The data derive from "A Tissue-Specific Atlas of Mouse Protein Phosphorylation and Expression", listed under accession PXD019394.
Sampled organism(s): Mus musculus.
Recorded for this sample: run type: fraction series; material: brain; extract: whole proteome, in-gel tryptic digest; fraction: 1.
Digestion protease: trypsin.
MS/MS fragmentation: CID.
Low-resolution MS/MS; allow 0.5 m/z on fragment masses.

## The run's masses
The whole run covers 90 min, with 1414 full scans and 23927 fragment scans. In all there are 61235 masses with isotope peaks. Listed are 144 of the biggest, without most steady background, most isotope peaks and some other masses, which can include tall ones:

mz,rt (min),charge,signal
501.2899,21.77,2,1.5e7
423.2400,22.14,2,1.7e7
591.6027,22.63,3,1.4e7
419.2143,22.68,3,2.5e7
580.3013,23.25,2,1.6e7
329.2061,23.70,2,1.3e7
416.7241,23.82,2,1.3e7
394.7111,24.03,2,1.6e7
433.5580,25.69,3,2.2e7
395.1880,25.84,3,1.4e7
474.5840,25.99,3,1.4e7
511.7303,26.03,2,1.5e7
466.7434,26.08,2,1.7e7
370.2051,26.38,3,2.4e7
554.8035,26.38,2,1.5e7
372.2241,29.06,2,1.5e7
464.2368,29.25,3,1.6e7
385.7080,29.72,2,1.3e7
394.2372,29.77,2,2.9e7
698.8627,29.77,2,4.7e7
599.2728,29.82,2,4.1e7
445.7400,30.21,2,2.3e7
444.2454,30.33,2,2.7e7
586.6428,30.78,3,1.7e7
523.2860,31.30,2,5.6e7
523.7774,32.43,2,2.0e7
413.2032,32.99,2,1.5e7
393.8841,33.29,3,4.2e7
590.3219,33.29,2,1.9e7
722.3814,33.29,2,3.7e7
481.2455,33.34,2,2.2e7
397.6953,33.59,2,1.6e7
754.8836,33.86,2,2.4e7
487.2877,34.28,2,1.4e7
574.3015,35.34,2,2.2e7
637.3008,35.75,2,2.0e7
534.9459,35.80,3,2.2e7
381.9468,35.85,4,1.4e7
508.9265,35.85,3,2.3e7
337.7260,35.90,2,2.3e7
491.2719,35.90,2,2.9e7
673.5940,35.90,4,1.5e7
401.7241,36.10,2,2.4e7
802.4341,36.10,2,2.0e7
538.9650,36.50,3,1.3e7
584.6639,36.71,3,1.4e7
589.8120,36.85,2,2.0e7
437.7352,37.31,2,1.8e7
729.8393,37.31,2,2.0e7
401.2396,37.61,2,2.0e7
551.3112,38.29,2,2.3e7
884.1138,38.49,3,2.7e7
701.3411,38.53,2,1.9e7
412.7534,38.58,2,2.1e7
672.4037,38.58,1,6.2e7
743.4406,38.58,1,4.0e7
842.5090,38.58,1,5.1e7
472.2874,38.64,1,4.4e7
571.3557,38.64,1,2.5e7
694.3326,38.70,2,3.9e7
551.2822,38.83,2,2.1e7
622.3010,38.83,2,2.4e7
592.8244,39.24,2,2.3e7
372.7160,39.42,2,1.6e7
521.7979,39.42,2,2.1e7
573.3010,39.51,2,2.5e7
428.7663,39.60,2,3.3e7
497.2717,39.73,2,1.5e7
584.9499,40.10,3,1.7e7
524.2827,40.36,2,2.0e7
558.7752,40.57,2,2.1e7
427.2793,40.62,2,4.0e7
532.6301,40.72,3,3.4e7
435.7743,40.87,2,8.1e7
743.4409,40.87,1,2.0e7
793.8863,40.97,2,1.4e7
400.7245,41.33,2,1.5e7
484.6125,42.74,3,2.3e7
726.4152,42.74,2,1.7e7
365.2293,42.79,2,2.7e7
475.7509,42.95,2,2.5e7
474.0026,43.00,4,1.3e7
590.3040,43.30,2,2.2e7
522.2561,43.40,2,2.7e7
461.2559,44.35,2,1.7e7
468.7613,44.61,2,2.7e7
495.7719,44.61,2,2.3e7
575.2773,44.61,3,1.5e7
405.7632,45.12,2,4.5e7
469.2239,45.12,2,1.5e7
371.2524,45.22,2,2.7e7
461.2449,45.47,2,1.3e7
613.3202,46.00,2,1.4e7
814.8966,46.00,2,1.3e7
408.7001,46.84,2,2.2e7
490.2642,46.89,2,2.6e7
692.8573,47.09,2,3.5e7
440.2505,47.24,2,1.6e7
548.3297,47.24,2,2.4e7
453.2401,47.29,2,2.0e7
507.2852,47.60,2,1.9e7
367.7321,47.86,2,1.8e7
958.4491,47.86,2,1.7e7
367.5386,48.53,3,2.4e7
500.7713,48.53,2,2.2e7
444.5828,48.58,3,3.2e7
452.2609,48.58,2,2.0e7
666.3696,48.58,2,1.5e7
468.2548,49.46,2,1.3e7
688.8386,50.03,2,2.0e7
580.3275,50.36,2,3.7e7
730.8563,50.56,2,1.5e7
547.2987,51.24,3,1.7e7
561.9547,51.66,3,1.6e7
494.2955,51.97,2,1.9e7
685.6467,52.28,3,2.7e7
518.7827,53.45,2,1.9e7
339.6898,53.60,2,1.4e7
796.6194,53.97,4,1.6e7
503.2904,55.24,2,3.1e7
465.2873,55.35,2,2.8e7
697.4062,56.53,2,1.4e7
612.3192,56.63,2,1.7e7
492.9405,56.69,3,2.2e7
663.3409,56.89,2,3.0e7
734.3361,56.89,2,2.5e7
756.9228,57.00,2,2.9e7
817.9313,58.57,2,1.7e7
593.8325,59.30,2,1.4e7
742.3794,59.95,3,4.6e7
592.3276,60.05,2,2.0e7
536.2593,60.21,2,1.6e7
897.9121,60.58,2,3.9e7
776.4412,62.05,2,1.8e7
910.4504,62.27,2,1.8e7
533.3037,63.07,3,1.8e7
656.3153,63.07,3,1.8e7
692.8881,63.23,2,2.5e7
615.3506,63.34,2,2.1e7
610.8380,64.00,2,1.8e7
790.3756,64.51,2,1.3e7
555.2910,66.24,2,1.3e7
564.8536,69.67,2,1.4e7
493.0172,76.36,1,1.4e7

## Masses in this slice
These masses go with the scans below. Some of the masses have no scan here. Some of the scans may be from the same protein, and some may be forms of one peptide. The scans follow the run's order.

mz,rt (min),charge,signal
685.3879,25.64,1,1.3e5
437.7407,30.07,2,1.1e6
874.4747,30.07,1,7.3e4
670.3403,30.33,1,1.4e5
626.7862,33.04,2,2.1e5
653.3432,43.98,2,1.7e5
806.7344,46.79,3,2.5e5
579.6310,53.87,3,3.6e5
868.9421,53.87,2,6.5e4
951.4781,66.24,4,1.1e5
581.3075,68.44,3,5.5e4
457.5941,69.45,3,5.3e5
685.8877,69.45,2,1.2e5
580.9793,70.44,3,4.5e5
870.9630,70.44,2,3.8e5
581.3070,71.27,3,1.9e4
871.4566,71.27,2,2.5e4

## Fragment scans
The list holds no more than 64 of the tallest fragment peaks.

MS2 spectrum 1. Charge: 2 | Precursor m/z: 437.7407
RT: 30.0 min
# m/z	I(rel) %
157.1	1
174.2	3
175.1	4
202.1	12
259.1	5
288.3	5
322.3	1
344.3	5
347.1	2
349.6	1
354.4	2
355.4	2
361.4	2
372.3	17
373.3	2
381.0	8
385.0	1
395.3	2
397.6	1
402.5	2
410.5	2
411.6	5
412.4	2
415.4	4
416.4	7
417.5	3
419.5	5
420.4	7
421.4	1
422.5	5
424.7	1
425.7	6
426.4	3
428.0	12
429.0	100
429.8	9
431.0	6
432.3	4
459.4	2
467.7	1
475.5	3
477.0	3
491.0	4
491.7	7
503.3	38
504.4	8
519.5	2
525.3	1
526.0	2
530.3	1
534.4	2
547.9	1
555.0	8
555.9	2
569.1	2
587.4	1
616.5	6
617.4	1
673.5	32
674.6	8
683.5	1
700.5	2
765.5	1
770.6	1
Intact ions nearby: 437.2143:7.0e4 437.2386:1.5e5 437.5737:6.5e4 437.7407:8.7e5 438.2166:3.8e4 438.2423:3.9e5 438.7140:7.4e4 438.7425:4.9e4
Top candidate: NSGLSQLR
Confidence in the match: 99%
Protein: HECT domain E3 ubiquitin protein ligase 4 (Hectd4, E9Q2E4)
What each peak is: 174.2 (a2) | 175.1 (y1) | 202.1 (b2) | 259.1 (b3) | 288.3 (y2) | 344.3 (a4) | 372.3 (b4) | 373.3 (b4 iso1) | 381.0 (y7²⁺) | 416.4 (y3) | 429.0 (p-H2O²⁺) | 503.3 (y4) | 504.4 (y4 iso1) | 616.5 (y5) | 617.4 (y5 iso1) | 673.5 (y6) | 674.6 (y6 iso1)

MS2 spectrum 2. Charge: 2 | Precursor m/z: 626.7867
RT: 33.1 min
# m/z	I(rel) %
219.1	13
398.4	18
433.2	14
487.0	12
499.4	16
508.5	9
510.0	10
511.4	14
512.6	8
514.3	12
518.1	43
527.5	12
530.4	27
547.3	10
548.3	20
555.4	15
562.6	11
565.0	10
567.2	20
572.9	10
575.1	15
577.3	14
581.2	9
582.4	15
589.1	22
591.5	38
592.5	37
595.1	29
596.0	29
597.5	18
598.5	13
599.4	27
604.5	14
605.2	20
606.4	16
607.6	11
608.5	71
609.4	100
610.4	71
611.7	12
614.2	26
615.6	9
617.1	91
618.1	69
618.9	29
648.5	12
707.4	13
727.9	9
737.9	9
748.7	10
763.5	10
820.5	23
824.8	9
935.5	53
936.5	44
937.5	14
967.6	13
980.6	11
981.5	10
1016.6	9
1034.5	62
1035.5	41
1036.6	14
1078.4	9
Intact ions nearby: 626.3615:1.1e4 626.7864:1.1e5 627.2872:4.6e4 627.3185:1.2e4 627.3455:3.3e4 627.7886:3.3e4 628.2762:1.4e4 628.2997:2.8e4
Top candidate: AM[Oxidation]VN[Deamidated]GDTC[Carbamidomethyl]IVR
Confidence in the match: 99%
Protein: HECT domain E3 ubiquitin protein ligase 4 (Hectd4, E9Q2E4)
What each peak is: 219.1 (b2) | 433.2 (b4) | 518.1 (y9²⁺) | 547.3 (y4) | 591.5 (y10²⁺) | 605.2 (b6) | 648.5 (y5) | 763.5 (y6) | 820.5 (y7) | 935.5 (y8) | 1016.6 (y9-H2O) | 1034.5 (y9) | 1035.5 (y9 iso1) | 1078.4 (b10)

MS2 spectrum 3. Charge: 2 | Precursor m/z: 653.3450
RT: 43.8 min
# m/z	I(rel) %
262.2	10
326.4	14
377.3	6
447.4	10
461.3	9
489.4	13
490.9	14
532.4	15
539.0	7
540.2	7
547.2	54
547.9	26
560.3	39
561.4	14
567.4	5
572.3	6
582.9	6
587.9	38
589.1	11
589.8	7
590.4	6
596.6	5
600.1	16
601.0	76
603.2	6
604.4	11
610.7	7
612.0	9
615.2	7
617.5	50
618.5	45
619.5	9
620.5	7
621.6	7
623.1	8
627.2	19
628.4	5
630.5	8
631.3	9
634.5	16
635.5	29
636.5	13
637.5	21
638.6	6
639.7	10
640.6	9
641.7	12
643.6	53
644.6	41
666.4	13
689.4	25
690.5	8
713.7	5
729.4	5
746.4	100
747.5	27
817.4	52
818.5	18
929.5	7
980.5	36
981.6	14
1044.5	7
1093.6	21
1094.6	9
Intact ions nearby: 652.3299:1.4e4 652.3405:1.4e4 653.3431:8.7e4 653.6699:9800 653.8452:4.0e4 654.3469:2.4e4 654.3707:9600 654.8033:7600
Top candidate: LVIYAGPNTN[Deamidated]SR
Confidence in the match: 95%
Protein: HECT domain E3 ubiquitin protein ligase 4 (Hectd4, E9Q2E4)
What each peak is: 262.2 (y2) | 326.4 (b3) | 377.3 (y3) | 461.3 (a4) | 489.4 (b4) | 490.9 (y9²⁺) | 532.4 (a5) | 547.2 (y10²⁺) | 560.3 (b5) | 561.4 (b5 iso1) | 617.5 (b6) | 689.4 (y6) | 690.5 (y6 iso1) | 729.4 (y7-NH3) | 746.4 (y7) | 747.5 (y7 iso1) | 817.4 (y8) | 818.5 (y8 iso1) | 929.5 (b9) | 980.5 (y9) | 981.6 (y9 iso1) | 1044.5 (b10) | 1093.6 (y10) | 1094.6 (y10 iso1)

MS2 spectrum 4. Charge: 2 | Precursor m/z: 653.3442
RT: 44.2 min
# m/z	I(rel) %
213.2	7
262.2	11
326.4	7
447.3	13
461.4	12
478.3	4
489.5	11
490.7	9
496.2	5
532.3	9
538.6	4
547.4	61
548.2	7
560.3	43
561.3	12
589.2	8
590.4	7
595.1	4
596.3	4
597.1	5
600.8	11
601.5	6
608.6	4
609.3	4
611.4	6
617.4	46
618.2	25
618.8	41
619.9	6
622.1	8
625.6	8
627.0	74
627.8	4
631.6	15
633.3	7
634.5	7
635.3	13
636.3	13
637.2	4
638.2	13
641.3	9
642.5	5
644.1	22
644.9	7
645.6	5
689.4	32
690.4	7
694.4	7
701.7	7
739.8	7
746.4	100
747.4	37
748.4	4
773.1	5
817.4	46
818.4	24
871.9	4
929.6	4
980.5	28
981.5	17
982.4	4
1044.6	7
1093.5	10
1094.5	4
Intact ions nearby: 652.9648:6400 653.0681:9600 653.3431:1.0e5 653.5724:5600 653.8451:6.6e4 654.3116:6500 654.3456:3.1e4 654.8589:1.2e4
Same precursor as scan 3 and at about the same time. Shared peaks include that scan's b10, y2, y6, y7, y8, y9, y10 and y10²⁺.
Top candidate: LVIYAGPNTN[Deamidated]SR
Confidence in the match: 95%
Protein: HECT domain E3 ubiquitin protein ligase 4 (Hectd4, E9Q2E4)
What each peak is: 213.2 (b2) | 262.2 (y2) | 326.4 (b3) | 461.4 (a4) | 478.3 (y4) | 489.5 (b4) | 532.3 (a5) | 547.4 (y10²⁺) | 560.3 (b5) | 561.3 (b5 iso1) | 617.4 (b6) | 644.1 (p-H2O²⁺) | 689.4 (y6) | 690.4 (y6 iso1) | 746.4 (y7) | 747.4 (y7 iso1) | 817.4 (y8) | 818.4 (y8 iso1) | 929.6 (b9) | 980.5 (y9) | 981.5 (y9 iso1) | 1044.6 (b10) | 1093.5 (y10) | 1094.5 (y10 iso1)

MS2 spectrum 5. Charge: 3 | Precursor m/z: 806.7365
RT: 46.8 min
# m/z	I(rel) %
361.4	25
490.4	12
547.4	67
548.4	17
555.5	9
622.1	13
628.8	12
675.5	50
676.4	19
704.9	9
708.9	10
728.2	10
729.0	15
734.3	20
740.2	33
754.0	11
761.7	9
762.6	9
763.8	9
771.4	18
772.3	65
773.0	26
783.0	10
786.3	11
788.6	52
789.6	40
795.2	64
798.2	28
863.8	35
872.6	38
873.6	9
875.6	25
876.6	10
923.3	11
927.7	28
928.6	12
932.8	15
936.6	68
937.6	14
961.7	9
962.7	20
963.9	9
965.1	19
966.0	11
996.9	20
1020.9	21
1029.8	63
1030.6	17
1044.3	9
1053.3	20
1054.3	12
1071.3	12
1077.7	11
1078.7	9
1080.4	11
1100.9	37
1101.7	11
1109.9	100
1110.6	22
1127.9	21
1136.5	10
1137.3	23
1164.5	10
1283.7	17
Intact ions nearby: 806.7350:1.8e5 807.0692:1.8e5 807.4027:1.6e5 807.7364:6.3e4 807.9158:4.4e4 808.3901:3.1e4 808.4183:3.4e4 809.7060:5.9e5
Top candidate: TVLIKPDENEDSDSSLQGETLK
Confidence in the match: 99%
Protein: HECT domain E3 ubiquitin protein ligase 4 (Hectd4, E9Q2E4)
What each peak is: 361.4 (y3) | 490.4 (y4) | 547.4 (y5) | 548.4 (y5 iso1) | 555.5 (b5) | 675.5 (y6) | 676.4 (y6 iso1) | 704.9 (y13²⁺) | 729.0 (b13²⁺) | 740.2 (y20³⁺) | 772.3 (b14²⁺) | 788.6 (y7) | 863.8 (b16-H2O²⁺) | 872.6 (b16²⁺) | 875.6 (y8) | 876.6 (y8 iso1) | 927.7 (b17-H2O²⁺) | 932.8 (y17²⁺) | 936.6 (b17²⁺) | 962.7 (y9) | 965.1 (b18²⁺) | 996.9 (y18²⁺) | 1029.8 (b19²⁺) | 1053.3 (y19²⁺) | 1071.3 (b20-H2O²⁺) | 1077.7 (y10) | 1078.7 (y10 iso1) | 1080.4 (b20²⁺) | 1109.9 (y20²⁺) | 1127.9 (b21-H2O²⁺)

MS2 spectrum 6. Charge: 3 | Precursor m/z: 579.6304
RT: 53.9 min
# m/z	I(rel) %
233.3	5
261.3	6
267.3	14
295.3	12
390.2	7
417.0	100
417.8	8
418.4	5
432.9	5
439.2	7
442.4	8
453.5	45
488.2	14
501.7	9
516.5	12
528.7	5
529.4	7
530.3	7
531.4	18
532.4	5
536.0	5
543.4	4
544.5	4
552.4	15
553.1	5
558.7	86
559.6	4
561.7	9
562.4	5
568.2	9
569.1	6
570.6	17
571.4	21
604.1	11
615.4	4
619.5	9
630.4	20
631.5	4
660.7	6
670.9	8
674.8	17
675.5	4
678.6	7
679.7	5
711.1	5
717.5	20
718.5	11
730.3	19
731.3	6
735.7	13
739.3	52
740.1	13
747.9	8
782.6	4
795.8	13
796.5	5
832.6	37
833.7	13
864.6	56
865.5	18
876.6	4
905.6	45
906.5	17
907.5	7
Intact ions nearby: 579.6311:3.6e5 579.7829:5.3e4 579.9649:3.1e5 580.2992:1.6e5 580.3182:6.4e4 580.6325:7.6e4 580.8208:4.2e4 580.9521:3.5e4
Top candidate: M[Oxidation]LEEKEEPGFLTGLK
Confidence in the match: 99%
Protein: HECT domain E3 ubiquitin protein ligase 4 (Hectd4, E9Q2E4)
What each peak is: 233.3 (a2) | 261.3 (b2) | 390.2 (b3) | 417.0 (y8²⁺) | 418.4 (y4) | 453.5 (b7²⁺) | 501.7 (b8²⁺) | 530.3 (b9²⁺) | 531.4 (y5) | 532.4 (y5 iso1) | 604.1 (b10²⁺) | 619.5 (a5) | 630.4 (b5-NH3) | 631.5 (b5-NH3 iso1) | 674.8 (y12²⁺) | 678.6 (y6) | 711.1 (b12²⁺) | 735.7 (y7) | 739.3 (y13²⁺) | 795.8 (y14²⁺ or b14²⁺) | 832.6 (y8) | 833.7 (y8 iso1) | 905.6 (b7) | 906.5 (b7 iso1)

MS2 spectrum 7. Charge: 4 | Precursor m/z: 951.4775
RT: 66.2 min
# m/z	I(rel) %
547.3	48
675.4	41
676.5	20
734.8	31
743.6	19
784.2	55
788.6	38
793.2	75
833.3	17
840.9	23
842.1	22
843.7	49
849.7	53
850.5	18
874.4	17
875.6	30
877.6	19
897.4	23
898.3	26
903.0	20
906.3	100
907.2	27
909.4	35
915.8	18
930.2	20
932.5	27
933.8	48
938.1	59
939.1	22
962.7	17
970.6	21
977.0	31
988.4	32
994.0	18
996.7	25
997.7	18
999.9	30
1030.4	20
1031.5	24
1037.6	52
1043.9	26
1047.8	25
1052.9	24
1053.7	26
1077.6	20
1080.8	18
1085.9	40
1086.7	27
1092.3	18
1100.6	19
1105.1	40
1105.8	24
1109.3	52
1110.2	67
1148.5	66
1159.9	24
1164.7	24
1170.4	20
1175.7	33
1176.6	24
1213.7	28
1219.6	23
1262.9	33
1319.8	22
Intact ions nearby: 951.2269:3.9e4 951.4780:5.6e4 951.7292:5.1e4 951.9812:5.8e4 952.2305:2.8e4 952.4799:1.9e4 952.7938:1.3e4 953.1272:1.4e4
Top candidate: YLMAVQNHLLSNTVLIKPDENEDSDSSLQGETLK isolated at M+1
Confidence in the match: 70%
Competing matches: YLMAVQNHLLSN[Deamidated]TVLIKPDENEDSDSSLQGETLK (confidence 5%); YLMAVQN[Deamidated]HLLSNTVLIKPDENEDSDSSLQGETLK (confidence 5%)
Protein: HECT domain E3 ubiquitin protein ligase 4 (Hectd4, E9Q2E4)
What each peak is (best match): 547.3 (y5) | 675.4 (y6) | 676.5 (y6 iso1) | 743.6 (b13²⁺) | 788.6 (y7) | 793.2 (b14²⁺) | 849.7 (b15²⁺) | 875.6 (y8) | 906.3 (b16²⁺) | 909.4 (b24³⁺) | 932.5 (y17²⁺) | 962.7 (y9) | 996.7 (y18²⁺) | 1077.6 (y10) | 1105.1 (b30³⁺) | 1164.7 (y11) | 1219.6 (b33³⁺) | 1319.8 (b23²⁺)

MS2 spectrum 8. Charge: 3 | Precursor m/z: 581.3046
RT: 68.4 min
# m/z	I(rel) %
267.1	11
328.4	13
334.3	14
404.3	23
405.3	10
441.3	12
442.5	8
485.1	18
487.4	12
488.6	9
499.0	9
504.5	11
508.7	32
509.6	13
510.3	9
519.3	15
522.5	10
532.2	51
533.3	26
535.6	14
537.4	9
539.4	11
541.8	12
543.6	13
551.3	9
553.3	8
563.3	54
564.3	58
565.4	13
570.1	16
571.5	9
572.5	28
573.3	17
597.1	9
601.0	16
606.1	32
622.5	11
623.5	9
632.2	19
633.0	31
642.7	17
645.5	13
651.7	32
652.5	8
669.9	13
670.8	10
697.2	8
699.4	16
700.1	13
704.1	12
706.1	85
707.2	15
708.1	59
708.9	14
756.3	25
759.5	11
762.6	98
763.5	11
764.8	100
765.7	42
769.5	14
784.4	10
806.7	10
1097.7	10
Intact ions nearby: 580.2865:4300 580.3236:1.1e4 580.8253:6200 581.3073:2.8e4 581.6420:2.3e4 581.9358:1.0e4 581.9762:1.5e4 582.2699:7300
Top candidate: DVILTNLAEQLQNN[Deamidated]R
Confidence in the match: 65%
Competing matches: DVILTNLAEQLQN[Deamidated]NR (confidence 30%)
Protein: HECT domain E3 ubiquitin protein ligase 4 (Hectd4, E9Q2E4)
What each peak is (best match): 404.3 (y3) | 441.3 (b4) | 487.4 (y8²⁺) | 532.2 (y4) | 601.0 (y10²⁺) | 606.1 (b11²⁺) | 651.7 (y11²⁺) | 669.9 (b12²⁺) | 708.1 (y12²⁺) | 764.8 (y13²⁺) | 769.5 (b7) | 784.4 (b14²⁺) | 1097.7 (b10)

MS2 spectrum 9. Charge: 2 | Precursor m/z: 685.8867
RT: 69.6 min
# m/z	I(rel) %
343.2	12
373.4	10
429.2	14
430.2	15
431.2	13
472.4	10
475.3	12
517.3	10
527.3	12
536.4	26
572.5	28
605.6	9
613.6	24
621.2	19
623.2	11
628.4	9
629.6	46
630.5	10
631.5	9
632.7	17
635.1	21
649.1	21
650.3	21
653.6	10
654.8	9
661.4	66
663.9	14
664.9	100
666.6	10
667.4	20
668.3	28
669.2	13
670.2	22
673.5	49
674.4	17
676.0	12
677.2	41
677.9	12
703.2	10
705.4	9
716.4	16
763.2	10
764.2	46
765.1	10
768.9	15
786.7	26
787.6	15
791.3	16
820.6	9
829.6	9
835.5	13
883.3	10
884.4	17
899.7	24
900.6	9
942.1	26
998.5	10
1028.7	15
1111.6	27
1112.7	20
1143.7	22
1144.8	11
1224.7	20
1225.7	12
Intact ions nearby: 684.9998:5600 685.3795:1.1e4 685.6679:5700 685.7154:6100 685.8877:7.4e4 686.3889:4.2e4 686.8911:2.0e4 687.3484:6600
Top candidate: LNDELLHYILK
Confidence in the match: 99%
Protein: HECT domain E3 ubiquitin protein ligase 4 (Hectd4, E9Q2E4)
What each peak is: 343.2 (b3) | 373.4 (y3) | 472.4 (b4) | 536.4 (y4) | 572.5 (y9²⁺) | 629.6 (y10²⁺) | 673.5 (y5) | 674.4 (y5 iso1) | 677.2 (p-H2O²⁺) | 786.7 (y6) | 787.6 (y6 iso1) | 835.5 (b7) | 899.7 (y7) | 900.6 (y7 iso1) | 998.5 (b8) | 1028.7 (y8) | 1111.6 (b9) | 1112.7 (b9 iso1) | 1143.7 (y9) | 1144.8 (y9 iso1) | 1224.7 (b10) | 1225.7 (b10 iso1)

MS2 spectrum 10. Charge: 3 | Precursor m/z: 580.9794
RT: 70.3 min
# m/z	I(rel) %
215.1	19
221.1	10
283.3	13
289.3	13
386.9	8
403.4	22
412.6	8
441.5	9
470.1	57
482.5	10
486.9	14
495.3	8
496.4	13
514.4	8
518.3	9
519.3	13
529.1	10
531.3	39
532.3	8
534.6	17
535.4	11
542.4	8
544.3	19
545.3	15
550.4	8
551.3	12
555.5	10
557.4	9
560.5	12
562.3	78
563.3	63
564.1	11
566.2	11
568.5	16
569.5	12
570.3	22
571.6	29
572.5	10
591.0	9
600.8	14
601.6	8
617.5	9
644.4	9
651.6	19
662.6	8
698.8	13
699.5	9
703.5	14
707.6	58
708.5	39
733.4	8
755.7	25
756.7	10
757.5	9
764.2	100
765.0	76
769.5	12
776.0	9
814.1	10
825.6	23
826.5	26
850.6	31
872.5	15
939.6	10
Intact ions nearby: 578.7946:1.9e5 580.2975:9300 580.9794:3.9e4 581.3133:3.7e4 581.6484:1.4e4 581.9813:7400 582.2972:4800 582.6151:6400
Top candidate: DVILTNLAEQLQNNR
Confidence in the match: 99%
Protein: HECT domain E3 ubiquitin protein ligase 4 (Hectd4, E9Q2E4)
What each peak is: 215.1 (b2) | 289.3 (y2) | 403.4 (y3) | 486.9 (y8²⁺) | 531.3 (y4) | 532.3 (y4 iso1) | 542.4 (b5) | 644.4 (y5) | 707.6 (y12²⁺) | 764.2 (y13²⁺) | 769.5 (b7)

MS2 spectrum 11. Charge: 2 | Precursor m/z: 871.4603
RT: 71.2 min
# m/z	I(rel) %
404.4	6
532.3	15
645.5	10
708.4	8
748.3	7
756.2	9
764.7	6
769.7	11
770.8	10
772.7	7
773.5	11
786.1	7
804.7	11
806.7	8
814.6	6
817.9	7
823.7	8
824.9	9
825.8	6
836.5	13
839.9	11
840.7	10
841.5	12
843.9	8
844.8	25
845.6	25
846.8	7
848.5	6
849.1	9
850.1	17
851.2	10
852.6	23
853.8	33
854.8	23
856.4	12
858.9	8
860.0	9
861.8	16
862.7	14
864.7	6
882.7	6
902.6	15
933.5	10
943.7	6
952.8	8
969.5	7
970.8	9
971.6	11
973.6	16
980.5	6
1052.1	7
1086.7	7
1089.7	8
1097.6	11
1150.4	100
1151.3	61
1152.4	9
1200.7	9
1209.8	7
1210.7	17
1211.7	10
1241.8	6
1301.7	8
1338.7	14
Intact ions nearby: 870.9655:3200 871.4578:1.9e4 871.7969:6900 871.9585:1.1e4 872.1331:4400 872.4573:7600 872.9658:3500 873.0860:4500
Top candidate: DVILTNLAEQLQNN[Deamidated]R
Confidence in the match: 65%
Competing matches: DVILTNLAEQLQN[Deamidated]NR (confidence 35%)
Protein: HECT domain E3 ubiquitin protein ligase 4 (Hectd4, E9Q2E4)
What each peak is (best match): 404.4 (y3) | 532.3 (y4) | 645.5 (y5) | 764.7 (y13²⁺) | 769.7 (b7) | 773.5 (y6) | 902.6 (y7) | 969.5 (b9) | 973.6 (y8) | 1086.7 (y9) | 1097.6 (b10) | 1200.7 (y10) | 1210.7 (b11) | 1211.7 (b11 iso1) | 1301.7 (y11) | 1338.7 (b12)

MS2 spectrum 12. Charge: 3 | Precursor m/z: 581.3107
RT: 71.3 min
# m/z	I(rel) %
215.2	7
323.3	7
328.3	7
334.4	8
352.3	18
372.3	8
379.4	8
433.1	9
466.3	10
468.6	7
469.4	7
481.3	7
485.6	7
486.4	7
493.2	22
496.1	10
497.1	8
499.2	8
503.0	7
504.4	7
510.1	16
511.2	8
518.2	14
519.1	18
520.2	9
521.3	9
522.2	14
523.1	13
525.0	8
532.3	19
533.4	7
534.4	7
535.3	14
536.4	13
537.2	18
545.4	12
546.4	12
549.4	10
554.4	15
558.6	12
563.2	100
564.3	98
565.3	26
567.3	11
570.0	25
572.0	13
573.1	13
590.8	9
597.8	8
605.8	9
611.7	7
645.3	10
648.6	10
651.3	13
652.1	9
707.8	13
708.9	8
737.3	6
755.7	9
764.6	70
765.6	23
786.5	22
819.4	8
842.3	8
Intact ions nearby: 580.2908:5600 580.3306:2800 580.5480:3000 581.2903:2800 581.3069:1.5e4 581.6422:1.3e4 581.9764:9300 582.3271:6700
Top candidate: not identified

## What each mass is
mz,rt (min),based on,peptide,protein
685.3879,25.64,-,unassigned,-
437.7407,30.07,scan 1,NSGLSQLR,Hectd4
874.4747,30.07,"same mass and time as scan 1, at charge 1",NSGLSQLR,Hectd4
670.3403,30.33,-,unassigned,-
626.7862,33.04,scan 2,AM[Oxidation]VN[Deamidated]GDTC[Carbamidomethyl]IVR,Hectd4
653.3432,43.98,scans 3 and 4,LVIYAGPNTN[Deamidated]SR,Hectd4
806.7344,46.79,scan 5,TVLIKPDENEDSDSSLQGETLK,Hectd4
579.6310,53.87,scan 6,M[Oxidation]LEEKEEPGFLTGLK,Hectd4
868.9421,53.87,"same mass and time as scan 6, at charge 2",M[Oxidation]LEEKEEPGFLTGLK,Hectd4
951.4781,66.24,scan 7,YLMAVQNHLLSNTVLIKPDENEDSDSSLQGETLK isolated at M+1 (modification uncertain),Hectd4
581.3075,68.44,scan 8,DVILTNLAEQLQNN[Deamidated]R (site uncertain),Hectd4
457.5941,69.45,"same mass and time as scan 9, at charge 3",LNDELLHYILK,Hectd4
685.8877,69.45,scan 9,LNDELLHYILK,Hectd4
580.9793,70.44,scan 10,DVILTNLAEQLQNNR,Hectd4
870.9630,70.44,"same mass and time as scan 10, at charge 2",DVILTNLAEQLQNNR,Hectd4
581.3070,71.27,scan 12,unassigned,-
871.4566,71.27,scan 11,DVILTNLAEQLQNN[Deamidated]R (site uncertain),Hectd4

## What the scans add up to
- Scans 1, 2, 3, 4, 5, 6, 7, 8, 9, 10 and 11: 8 peptides of HECT domain E3 ubiquitin protein ligase 4 (Hectd4, E9Q2E4). These scans cover residues 711-721, 804-826, 837-847, 884-917, 1045-1059 and 1111-1122 of its 4418 residues.